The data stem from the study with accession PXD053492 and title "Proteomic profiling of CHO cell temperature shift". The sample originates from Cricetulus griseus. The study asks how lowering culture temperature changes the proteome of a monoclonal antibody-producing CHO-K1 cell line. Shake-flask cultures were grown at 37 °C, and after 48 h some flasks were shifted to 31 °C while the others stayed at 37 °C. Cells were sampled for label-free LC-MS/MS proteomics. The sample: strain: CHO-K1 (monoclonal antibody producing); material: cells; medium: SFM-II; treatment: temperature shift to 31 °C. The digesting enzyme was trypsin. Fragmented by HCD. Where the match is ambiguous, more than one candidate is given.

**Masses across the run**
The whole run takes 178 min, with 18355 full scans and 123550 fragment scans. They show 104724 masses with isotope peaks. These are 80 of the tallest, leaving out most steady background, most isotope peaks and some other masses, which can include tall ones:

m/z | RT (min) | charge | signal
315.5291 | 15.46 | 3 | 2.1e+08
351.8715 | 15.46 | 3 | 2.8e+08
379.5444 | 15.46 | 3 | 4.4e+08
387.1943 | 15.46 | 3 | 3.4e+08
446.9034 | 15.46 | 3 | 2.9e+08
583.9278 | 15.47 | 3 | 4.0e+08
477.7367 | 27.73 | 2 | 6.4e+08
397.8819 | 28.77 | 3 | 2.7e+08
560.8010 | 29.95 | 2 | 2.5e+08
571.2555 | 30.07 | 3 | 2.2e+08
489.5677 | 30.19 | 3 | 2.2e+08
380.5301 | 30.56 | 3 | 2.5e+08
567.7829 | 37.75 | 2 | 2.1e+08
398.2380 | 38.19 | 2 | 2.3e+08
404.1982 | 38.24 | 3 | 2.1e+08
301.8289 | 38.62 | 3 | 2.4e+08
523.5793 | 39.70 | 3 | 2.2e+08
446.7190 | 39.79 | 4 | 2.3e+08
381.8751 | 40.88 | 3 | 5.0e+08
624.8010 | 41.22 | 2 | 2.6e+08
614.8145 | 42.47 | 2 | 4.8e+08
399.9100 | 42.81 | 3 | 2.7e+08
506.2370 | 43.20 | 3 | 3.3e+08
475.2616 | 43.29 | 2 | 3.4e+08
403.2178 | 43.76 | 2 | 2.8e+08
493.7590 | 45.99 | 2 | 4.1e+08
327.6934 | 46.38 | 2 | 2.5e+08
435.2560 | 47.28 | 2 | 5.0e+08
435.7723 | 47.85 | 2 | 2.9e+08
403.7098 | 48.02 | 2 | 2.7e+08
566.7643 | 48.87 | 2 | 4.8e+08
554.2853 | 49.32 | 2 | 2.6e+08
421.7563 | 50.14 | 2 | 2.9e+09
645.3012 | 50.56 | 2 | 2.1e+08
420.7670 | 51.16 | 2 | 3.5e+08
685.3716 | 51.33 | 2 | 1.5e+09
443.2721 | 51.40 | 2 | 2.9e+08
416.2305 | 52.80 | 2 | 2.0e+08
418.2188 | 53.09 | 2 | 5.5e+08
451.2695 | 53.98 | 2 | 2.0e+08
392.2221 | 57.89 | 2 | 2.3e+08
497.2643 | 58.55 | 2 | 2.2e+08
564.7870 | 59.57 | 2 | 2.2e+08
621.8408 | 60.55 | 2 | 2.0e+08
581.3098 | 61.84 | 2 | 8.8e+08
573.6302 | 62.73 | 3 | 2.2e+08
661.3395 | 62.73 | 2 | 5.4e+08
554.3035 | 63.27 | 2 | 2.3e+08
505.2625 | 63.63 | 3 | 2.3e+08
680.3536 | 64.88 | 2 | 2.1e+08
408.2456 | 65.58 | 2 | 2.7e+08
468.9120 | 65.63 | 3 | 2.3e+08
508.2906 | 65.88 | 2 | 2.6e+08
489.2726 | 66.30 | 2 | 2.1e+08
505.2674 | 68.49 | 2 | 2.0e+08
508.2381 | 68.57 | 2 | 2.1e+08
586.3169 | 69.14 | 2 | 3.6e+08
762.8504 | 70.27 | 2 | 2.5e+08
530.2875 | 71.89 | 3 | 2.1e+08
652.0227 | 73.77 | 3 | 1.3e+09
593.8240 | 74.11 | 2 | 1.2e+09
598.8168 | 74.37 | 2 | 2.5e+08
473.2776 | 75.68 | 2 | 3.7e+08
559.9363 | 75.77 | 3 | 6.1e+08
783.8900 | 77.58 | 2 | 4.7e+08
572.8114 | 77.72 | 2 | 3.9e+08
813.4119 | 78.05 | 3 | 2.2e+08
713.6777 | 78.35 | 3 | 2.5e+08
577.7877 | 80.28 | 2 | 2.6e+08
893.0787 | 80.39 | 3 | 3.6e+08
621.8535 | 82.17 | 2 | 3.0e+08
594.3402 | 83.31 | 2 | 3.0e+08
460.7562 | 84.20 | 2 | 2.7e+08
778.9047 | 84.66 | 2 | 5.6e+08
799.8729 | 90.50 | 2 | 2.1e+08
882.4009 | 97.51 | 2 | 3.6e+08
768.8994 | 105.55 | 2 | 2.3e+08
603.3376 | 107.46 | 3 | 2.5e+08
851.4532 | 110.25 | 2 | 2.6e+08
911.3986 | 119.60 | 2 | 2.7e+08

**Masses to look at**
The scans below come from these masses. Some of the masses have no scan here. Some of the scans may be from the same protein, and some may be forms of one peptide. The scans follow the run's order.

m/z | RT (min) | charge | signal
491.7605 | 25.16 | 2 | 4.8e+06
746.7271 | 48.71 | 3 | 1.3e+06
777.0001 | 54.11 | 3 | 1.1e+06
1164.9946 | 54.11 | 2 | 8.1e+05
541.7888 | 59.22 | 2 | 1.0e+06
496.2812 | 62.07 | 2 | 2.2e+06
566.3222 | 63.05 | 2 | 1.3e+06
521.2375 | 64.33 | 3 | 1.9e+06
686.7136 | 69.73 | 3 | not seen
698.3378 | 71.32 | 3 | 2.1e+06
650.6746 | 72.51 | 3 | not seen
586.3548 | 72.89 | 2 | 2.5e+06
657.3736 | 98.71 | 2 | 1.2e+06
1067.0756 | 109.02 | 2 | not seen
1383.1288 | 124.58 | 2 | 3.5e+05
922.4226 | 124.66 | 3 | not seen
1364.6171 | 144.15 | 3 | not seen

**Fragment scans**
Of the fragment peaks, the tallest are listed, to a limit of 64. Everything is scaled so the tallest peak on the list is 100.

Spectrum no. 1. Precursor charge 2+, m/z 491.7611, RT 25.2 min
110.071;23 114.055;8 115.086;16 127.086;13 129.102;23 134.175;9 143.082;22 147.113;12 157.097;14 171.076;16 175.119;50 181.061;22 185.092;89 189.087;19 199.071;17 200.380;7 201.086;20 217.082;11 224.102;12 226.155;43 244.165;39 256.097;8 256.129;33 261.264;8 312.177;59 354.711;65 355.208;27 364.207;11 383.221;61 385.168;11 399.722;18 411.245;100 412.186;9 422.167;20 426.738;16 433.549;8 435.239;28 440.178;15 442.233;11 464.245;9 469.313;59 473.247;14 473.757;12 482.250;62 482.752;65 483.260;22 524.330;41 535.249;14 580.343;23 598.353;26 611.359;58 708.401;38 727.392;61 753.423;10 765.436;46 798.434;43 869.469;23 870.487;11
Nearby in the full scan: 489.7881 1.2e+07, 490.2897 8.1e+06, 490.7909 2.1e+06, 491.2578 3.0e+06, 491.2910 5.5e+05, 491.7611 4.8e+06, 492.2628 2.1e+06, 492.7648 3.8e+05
Best match: [Acetyl]-AAAEEPKPK (0.99)
Annotated peaks: 147.113 (y1), 244.165 (y2), 469.313 (y4), 598.353 (y5), 727.392 (y6), 364.207 (y6^2), 798.434 (y7), 399.722 (y7^2), 869.469 (y8), 435.239 (y8^2), 114.055 (b1), 185.092 (b2), 256.129 (b3), 385.168 (b4), 129.102 (y1-18), 226.155 (y2-18), 580.343 (y5-18), 157.097 (a2), 482.752 (precursor-18^2)

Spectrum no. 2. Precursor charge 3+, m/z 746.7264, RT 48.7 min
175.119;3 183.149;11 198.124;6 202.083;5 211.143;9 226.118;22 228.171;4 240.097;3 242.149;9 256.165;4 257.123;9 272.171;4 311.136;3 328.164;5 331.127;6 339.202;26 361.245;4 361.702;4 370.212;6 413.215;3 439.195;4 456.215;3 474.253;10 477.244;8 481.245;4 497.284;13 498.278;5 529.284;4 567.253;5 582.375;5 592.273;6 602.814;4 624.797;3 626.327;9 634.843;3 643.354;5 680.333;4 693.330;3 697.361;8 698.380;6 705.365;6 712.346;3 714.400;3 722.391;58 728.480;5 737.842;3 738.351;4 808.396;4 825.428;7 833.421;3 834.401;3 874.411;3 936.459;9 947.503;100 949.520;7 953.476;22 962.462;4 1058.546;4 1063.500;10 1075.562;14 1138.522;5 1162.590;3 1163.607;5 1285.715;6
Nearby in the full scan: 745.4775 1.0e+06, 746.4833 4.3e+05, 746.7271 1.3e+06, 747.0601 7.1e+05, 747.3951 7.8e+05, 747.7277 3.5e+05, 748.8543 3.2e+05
Best match: LQQQQAQQPLQPQPQPQPR (0.99)
Annotated peaks: 175.119 (y1), 272.171 (y2), 497.284 (y4), 722.391 (y6), 361.702 (y6^2), 947.503 (y8), 474.253 (y8^2), 1075.562 (y9), 1285.715 (y11), 643.354 (y11^2), 242.149 (b2), 370.212 (b3), 626.327 (b5), 697.361 (b6), 825.428 (b7), 953.476 (b8), 1163.607 (b10), 705.365 (y6-17), 833.421 (y7-17), 1058.546 (y9-17), 634.843 (y11-17^2), 481.245 (b4-17), 680.333 (b6-17), 808.396 (b7-17), 936.459 (b8-17), 183.149 (int(PL-28)), 198.124 (int(QP-28)), 211.143 (int(PL)), 226.118 (int(QP)), 257.123 (int(QQ)), 339.202 (int(QPL))

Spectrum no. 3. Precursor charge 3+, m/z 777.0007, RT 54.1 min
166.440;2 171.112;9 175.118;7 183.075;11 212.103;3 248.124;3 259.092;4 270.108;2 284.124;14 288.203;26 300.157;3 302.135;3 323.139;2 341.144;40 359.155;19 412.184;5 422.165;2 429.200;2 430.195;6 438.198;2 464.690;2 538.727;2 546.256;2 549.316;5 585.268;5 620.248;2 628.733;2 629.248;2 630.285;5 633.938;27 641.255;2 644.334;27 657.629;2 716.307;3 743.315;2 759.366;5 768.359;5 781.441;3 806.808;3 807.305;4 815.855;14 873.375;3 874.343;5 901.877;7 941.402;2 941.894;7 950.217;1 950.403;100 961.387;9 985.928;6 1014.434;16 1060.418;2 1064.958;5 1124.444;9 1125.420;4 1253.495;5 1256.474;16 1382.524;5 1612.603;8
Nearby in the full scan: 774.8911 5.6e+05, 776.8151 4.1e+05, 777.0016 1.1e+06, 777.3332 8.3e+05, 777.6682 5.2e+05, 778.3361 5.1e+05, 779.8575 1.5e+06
Best match: [Acetyl]-SATGAPGDAQGDNDRDDPSGDLR (0.99)
Annotated peaks: 175.118 (y1), 288.203 (y2), 644.334 (y6), 759.366 (y7), 630.285 (y11^2), 716.307 (y13^2), 815.855 (y15^2), 873.375 (y16^2), 901.877 (y17^2), 950.403 (y18^2), 985.928 (y19^2), 1014.434 (y20^2), 1064.958 (y21^2), 302.135 (b3), 359.155 (b4), 430.195 (b5), 941.402 (y18-18^2), 941.894 (y18-17^2), 183.075 (b2-18), 284.124 (b3-18), 341.144 (b4-18), 412.184 (b5-18), 270.108 (int(PGD))

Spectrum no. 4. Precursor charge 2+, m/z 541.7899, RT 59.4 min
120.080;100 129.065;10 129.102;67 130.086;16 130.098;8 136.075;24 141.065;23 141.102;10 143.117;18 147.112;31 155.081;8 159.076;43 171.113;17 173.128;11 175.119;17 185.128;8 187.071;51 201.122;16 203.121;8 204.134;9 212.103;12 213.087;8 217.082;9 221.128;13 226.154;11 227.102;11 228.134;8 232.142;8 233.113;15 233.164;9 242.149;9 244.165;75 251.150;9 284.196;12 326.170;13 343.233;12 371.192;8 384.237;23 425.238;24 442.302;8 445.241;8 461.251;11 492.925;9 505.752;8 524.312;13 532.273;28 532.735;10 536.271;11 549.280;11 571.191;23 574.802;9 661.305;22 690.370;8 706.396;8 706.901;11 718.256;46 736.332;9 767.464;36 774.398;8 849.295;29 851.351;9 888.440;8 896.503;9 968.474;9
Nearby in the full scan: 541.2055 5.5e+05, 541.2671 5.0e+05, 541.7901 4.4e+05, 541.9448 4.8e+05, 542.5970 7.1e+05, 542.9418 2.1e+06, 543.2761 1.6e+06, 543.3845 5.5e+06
Best match: GEEPDIVVPK (0.99)
Annotated peaks: 147.112 (y1), 244.165 (y2), 343.233 (y3), 442.302 (y4), 767.464 (y7), 384.237 (y7^2), 896.503 (y8), 187.071 (b2), 129.102 (y1-18), 130.086 (y1-17), 226.154 (y2-18), 159.076 (a2), 326.170 (int(PDI)), 425.238 (int(PDIV))

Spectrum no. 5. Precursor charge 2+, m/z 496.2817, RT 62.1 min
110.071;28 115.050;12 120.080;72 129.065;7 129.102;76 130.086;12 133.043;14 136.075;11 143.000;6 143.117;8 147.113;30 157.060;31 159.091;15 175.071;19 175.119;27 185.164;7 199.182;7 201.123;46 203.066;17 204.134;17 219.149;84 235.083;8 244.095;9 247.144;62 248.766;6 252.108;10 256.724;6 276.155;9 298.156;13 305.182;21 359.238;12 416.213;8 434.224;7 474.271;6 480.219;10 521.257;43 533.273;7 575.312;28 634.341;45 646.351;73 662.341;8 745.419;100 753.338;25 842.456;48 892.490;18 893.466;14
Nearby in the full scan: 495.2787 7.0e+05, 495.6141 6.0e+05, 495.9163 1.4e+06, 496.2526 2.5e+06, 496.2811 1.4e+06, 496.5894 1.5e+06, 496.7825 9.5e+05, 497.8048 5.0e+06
Best match: VFVATDAIR (0.99)
Annotated peaks: 175.119 (y1), 359.238 (y3), 474.271 (y4), 575.312 (y5), 646.351 (y6), 745.419 (y7), 892.490 (y8), 247.144 (b2), 219.149 (a2), 120.080 (immonium F)
Looks chimeric with: DLNHIC[Carbamidomethyl]VISETGK/3 at m/z 495.92, with 147.113 (y1), 204.134 (y2), 305.182 (y3), 434.224 (y4), 480.219 (b4), 521.257 (y5), 634.341 (y6), 753.338 (b6)

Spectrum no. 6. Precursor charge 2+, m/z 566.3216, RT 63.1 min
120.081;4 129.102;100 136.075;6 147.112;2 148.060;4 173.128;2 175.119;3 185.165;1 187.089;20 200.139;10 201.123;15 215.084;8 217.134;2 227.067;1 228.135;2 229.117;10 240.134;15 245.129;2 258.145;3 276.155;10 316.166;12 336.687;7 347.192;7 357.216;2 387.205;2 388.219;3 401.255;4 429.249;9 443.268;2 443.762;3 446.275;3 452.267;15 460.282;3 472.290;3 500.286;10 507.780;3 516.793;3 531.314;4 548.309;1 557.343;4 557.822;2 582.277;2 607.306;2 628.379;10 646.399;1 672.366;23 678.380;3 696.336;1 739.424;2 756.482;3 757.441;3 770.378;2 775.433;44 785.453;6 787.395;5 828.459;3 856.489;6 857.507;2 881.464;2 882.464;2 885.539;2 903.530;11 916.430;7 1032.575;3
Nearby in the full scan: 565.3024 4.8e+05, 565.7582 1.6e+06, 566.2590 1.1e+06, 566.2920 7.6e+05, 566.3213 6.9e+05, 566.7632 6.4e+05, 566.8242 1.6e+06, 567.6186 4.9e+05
Best match: VEKPFAIAKE (0.99)
Annotated peaks: 148.060 (y1), 276.155 (y2), 347.192 (y3), 460.282 (y4), 531.314 (y5), 678.380 (y6), 775.433 (y7), 388.219 (y7^2), 903.530 (y8), 452.267 (y8^2), 1032.575 (y9), 516.793 (y9^2), 229.117 (b2), 357.216 (b3), 672.366 (b6), 336.687 (b6^2), 785.453 (b7), 856.489 (b8), 258.145 (y2-18), 443.268 (y8-18^2), 507.780 (y9-18^2), 201.123 (a2), 200.139 (int(AK)), 217.134 (int(PF-28)), 245.129 (int(PF)), 316.166 (int(PFA)), 429.249 (int(PFAI)), 500.286 (int(PFAIA)), 628.379 (int(PFAIAK)), 120.081 (immonium F)

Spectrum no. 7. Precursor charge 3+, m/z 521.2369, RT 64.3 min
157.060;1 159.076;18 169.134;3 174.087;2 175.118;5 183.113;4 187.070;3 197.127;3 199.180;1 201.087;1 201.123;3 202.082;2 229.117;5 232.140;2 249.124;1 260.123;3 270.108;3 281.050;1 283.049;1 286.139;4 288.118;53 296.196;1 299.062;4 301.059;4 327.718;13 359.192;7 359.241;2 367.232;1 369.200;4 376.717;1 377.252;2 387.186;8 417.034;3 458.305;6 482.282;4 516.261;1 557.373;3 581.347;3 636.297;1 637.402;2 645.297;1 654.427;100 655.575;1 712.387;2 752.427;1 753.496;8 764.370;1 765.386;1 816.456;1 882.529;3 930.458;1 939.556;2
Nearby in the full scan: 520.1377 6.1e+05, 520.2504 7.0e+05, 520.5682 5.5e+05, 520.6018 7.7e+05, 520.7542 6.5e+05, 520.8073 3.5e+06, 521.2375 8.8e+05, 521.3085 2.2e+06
Best match: NSAEETW[Dioxidation]MVIHGR (0.35)
Annotated peaks: 175.118 (y1), 232.140 (y2), 369.200 (y3), 482.282 (y4), 581.347 (y5), 712.387 (y6), 930.458 (y7), 516.261 (y8^2), 645.297 (y10^2), 202.082 (b2), 636.297 (y10-18^2), 174.087 (a2)

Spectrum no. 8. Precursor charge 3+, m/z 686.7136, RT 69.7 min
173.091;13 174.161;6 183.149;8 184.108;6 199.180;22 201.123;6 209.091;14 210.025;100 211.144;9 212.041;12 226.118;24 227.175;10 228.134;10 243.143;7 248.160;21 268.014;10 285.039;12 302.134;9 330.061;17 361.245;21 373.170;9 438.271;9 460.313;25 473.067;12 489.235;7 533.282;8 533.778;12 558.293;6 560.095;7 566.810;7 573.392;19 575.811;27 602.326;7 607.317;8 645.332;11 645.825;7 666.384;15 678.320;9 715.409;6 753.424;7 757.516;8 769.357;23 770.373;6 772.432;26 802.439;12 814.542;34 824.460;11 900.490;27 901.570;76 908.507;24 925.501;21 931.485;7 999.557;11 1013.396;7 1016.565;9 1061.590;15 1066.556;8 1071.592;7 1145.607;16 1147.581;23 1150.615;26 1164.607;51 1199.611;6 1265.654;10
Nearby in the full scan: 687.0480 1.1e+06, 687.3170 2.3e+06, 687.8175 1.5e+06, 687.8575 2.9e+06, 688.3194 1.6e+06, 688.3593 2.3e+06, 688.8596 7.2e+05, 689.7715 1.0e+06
Best match: NKPIINIDPQTAELNHLK (0.90)
Annotated peaks: 753.424 (y6), 824.460 (y7), 925.501 (y8), 1150.615 (y10), 575.811 (y10^2), 1265.654 (y11), 243.143 (b2), 908.507 (b8), 566.810 (y10-18^2), 226.118 (b2-17)
Looks chimeric with: TAEAVQGLLEQGR/2 at m/z 686.36, with 173.091 (b2), 302.134 (b3), 373.170 (b4), 489.235 (y4), 602.326 (y5), 715.409 (y6), 772.432 (y7), 900.490 (y8), 999.557 (y9)

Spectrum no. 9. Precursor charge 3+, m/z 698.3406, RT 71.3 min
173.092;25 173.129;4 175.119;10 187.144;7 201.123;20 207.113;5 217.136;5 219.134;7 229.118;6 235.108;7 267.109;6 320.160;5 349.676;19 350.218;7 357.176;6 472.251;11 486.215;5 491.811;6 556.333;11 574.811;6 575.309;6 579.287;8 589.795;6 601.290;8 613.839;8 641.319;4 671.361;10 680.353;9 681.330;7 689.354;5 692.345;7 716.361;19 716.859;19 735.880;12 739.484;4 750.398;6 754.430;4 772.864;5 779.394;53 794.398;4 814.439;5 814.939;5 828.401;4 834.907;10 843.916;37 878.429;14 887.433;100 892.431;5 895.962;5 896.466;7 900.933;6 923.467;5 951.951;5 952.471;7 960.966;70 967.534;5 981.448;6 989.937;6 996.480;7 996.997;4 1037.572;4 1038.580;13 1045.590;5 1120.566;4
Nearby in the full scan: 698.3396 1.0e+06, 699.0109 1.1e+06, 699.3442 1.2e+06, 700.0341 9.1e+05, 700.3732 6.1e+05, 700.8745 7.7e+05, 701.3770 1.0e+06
Best match: TAFSESEDDESRPAVALIR (0.99)
Annotated peaks: 175.119 (y1), 739.484 (y7), 491.811 (y9^2), 556.333 (y10^2), 613.839 (y11^2), 671.361 (y12^2), 735.880 (y13^2), 779.394 (y14^2), 843.916 (y15^2), 887.433 (y16^2), 960.966 (y17^2), 996.480 (y18^2), 173.092 (b2), 320.160 (b3), 834.907 (y15-18^2), 878.429 (y16-18^2), 207.113 (int(FS-28)), 235.108 (int(FS))

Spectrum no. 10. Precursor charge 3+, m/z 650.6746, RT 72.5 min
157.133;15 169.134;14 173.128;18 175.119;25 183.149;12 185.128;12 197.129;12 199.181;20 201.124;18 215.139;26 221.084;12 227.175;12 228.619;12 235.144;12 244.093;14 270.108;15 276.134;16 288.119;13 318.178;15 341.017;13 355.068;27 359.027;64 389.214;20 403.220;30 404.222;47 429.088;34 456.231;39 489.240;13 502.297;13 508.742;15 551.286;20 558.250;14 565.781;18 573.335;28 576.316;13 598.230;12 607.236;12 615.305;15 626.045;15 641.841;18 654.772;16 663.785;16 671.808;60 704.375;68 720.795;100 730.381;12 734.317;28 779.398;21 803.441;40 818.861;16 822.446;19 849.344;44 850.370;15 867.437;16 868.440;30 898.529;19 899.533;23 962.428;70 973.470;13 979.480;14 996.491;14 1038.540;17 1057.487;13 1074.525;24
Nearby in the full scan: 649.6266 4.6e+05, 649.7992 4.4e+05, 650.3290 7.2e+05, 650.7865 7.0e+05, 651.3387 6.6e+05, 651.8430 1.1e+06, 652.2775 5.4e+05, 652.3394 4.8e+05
Best match: ELKEHGPENIVMAIAGNK (0.90)
Annotated peaks: 318.178 (y3), 389.214 (y4), 502.297 (y5), 573.335 (y6), 704.375 (y7), 803.441 (y8), 508.742 (b9-18^2), 565.781 (b10-17^2), 615.305 (b11-17^2), 215.139 (a2)

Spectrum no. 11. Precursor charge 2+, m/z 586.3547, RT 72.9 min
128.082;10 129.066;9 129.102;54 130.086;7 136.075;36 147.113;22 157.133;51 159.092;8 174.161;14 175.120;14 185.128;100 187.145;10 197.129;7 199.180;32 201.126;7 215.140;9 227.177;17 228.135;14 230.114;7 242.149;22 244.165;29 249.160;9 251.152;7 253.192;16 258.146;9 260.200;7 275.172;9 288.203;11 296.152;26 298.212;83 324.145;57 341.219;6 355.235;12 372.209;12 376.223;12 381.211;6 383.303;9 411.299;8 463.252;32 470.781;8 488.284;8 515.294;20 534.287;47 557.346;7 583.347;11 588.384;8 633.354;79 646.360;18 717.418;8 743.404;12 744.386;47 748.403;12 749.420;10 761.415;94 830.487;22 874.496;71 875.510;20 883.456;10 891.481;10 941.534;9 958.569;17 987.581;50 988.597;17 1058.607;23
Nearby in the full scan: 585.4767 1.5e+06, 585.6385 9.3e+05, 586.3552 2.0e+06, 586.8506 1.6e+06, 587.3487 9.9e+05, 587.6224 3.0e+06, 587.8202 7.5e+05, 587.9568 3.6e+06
Best match: LALLQVASTQK (0.99)
Annotated peaks: 147.113 (y1), 275.172 (y2), 376.223 (y3), 463.252 (y4), 534.287 (y5), 633.354 (y6), 761.415 (y7), 381.211 (y7^2), 874.496 (y8), 987.581 (y9), 1058.607 (y10), 185.128 (b2), 298.212 (b3), 411.299 (b4), 129.102 (y1-18), 130.086 (y1-17), 258.146 (y2-17), 743.404 (y7-18), 744.386 (y7-17), 372.209 (y7-18^2), 157.133 (a2), 383.303 (a4), 199.180 (int(LL-28)), 227.177 (int(LL)), 228.135 (int(QV)), 230.114 (int(TQ)), 242.149 (int(LQ)), 341.219 (int(LQV)), 355.235 (int(LLQ))

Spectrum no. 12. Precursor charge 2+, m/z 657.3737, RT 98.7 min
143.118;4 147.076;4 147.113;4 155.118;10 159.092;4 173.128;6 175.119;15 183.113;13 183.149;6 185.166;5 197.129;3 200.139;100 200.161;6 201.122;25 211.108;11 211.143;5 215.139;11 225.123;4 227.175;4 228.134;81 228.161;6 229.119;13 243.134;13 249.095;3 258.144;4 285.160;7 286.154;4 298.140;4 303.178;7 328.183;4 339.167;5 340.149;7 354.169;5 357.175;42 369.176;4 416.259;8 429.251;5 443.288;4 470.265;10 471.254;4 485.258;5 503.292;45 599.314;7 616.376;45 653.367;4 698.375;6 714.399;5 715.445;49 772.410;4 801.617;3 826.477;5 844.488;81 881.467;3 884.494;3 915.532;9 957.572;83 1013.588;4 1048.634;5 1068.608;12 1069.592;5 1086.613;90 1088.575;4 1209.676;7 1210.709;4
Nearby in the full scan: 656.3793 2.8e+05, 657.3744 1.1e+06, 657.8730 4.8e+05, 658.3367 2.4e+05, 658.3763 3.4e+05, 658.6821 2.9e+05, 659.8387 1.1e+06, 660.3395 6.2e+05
Best match: NLELEVLSLQR (0.99)
Annotated peaks: 175.119 (y1), 303.178 (y2), 416.259 (y3), 503.292 (y4), 616.376 (y5), 715.445 (y6), 844.488 (y7), 957.572 (y8), 1086.613 (y9), 228.134 (b2), 357.175 (b3), 470.265 (b4), 698.375 (b6), 286.154 (y2-17), 826.477 (y7-18), 1068.608 (y9-18), 1069.592 (y9-17), 211.108 (b2-17), 339.167 (b3-18), 340.149 (b3-17), 881.467 (b8-17), 200.139 (a2), 173.128 (int(LS-28)), 183.113 (int(LS-18)), 201.122 (int(LS)), 215.139 (int(LE-28)), 225.123 (int(LE-18)), 229.119 (int(EV)), 243.134 (int(LE)), 485.258 (int(LELE))

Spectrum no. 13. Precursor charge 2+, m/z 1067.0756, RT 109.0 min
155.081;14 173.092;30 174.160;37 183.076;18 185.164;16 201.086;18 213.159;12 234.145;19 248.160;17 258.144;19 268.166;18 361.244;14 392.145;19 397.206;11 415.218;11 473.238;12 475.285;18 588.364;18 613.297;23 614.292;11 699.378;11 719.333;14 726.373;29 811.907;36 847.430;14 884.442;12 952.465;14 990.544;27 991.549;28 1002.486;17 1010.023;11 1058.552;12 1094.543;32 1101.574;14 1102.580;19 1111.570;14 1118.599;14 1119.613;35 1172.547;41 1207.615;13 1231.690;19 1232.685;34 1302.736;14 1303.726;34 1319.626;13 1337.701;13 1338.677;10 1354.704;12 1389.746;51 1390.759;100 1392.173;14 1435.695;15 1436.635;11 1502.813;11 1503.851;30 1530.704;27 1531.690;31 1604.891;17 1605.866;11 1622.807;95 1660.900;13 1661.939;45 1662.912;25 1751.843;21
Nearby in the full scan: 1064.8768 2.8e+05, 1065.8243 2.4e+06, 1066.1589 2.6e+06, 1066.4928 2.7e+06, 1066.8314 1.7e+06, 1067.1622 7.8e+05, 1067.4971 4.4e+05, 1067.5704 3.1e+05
Best match: SGLSQGTISALQSSDILNLTK (0.99)
Annotated peaks: 248.160 (y2), 361.244 (y3), 475.285 (y4), 588.364 (y5), 990.544 (y9), 1118.599 (y10), 1231.690 (y11), 1302.736 (y12), 1389.746 (y13), 1502.813 (y14), 1660.900 (y16), 258.144 (b3), 473.238 (b5), 1101.574 (y10-17), 613.297 (b7-18), 726.373 (b8-18), 884.442 (b10-18), 1058.552 (precursor-17^2), 991.549 (y9 M+1), 1102.580 (y10-17 M+1)

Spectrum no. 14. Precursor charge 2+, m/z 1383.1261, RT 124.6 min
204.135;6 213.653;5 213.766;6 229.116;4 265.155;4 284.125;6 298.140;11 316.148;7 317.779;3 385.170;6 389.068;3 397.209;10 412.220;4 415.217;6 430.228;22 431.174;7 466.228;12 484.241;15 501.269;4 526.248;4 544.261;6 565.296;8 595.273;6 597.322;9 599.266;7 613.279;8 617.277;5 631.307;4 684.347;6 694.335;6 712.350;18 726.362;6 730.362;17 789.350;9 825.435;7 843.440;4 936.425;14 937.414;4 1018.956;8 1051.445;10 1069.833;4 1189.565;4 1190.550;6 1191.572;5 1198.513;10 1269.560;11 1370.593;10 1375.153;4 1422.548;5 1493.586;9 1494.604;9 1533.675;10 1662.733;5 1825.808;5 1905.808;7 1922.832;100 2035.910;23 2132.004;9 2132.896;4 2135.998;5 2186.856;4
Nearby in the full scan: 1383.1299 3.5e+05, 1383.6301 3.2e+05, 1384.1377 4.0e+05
Best match: LDSVESVLPYEYTAFDFC[Carbamidomethyl]QAPEGK (0.99)
Annotated peaks: 204.135 (y2), 430.228 (y4), 501.269 (y5), 789.350 (y7), 936.425 (y8), 1051.445 (y9), 1198.513 (y10), 1269.560 (y11), 1370.593 (y12), 1533.675 (y13), 1662.733 (y14), 1825.808 (y15), 1922.832 (y16), 2035.910 (y17), 229.116 (b2), 316.148 (b3), 415.217 (b4), 544.261 (b5), 730.362 (b7), 843.440 (b8), 412.220 (y4-18), 484.241 (y5-17), 1905.808 (y16-17), 298.140 (b3-18), 397.209 (b4-18), 526.248 (b5-18), 613.279 (b6-18), 712.350 (b7-18), 825.435 (b8-18), 284.125 (int(PEG)), 431.174 (int(DSVE))

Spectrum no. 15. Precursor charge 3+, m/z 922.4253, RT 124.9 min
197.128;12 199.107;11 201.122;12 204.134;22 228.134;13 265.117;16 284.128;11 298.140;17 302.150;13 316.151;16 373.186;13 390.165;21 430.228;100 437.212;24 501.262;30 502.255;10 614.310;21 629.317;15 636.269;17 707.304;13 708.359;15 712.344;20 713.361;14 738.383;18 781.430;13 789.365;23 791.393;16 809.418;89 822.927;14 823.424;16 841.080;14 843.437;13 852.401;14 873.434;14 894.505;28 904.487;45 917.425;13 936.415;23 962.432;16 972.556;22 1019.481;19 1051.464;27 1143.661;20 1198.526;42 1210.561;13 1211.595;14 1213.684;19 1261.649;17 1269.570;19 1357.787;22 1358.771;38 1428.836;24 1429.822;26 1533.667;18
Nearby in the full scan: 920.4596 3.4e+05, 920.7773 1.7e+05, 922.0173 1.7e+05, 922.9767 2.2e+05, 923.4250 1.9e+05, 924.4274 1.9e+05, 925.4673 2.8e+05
Same neutral mass as scan 14, in a different charge state and at about the same time. Shared peaks include scan 14's y4, y5, y7, y8, y9, y10, y11 and y13.
Best match: LDSVESVLPYEYTAFDFC[Carbamidomethyl]QAPEGK (0.99)
Annotated peaks: 204.134 (y2), 430.228 (y4), 501.262 (y5), 629.317 (y6), 789.365 (y7), 936.415 (y8), 1051.464 (y9), 1198.526 (y10), 1269.570 (y11), 1533.667 (y13), 316.151 (b3), 843.437 (b8), 298.140 (b3-18), 712.344 (b7-18), 201.122 (a2), 390.165 (int(PYE))

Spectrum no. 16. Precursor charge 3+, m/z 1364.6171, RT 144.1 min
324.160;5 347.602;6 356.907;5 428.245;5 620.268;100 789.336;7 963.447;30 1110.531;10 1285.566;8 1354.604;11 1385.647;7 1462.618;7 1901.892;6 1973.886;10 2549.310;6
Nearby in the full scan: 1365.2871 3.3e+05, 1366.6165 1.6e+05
Best match: VELDADEDIFEDALETISISPSDMATSSFPFVPC[Carbamidomethyl]DTK (0.60)
Annotated peaks: 620.268 (y5), 963.447 (y8), 1110.531 (y9), 1385.647 (y12), 1973.886 (y18), 1462.618 (b13)

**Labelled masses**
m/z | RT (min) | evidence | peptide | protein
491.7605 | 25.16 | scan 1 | [Acetyl]-AAAEEPKPK | ADK
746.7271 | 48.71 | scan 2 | LQQQQAQQPLQPQPQPQPR | Ints7
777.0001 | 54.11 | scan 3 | [Acetyl]-SATGAPGDAQGDNDRDDPSGDLR | Acyl-coenzyme A thioesterase 8 (A0A8C2QIH6)
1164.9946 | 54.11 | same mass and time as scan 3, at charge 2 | [Acetyl]-SATGAPGDAQGDNDRDDPSGDLR | Acyl-coenzyme A thioesterase 8 (A0A8C2QIH6)
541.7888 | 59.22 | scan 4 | GEEPDIVVPK | Ccdc137
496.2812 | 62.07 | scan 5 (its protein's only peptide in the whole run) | VFVATDAIR | Pofut2 (rests on one peptide)
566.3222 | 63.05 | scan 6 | VEKPFAIAKE | Ppib
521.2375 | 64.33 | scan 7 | NSAEETW[Dioxidation]MVIHGR (only a guess) | Cytochrome b5 type B (A0A8C2LQD7), if the peptide is right
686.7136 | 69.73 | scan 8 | NKPIINIDPQTAELNHLK | Kif4a
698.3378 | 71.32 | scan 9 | TAFSESEDDESRPAVALIR | E3 ubiquitin-protein ligase (A0A8C2N3Y1)
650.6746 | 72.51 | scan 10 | ELKEHGPENIVMAIAGNK | Rab31
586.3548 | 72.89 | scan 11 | LALLQVASTQK | Kif4a
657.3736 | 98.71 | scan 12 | NLELEVLSLQR | Kif4a
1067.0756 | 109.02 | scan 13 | SGLSQGTISALQSSDILNLTK | E3 ubiquitin-protein ligase (A0A8C2N3Y1)
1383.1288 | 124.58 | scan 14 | LDSVESVLPYEYTAFDFC[Carbamidomethyl]QAPEGK | Tm9sf2
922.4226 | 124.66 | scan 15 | LDSVESVLPYEYTAFDFC[Carbamidomethyl]QAPEGK | Tm9sf2
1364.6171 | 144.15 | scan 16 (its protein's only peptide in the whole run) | VELDADEDIFEDALETISISPSDMATSSFPFVPC[Carbamidomethyl]DTK (uncertain) | Ttc39b, if the peptide is right (rests on one peptide)

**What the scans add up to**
- Scans 8, 11 and 12: 3 peptides of Kinesin family member 4 (Kif4a, A0A8C2ME11). These scans cover residues 339-356, 567-577 and 998-1008 of its 1231 residues.
- Scans 9 and 13: 2 peptides of E3 ubiquitin-protein ligase (A0A8C2N3Y1). These scans cover residues 951-969 and 1964-1984 of its 2613 residues.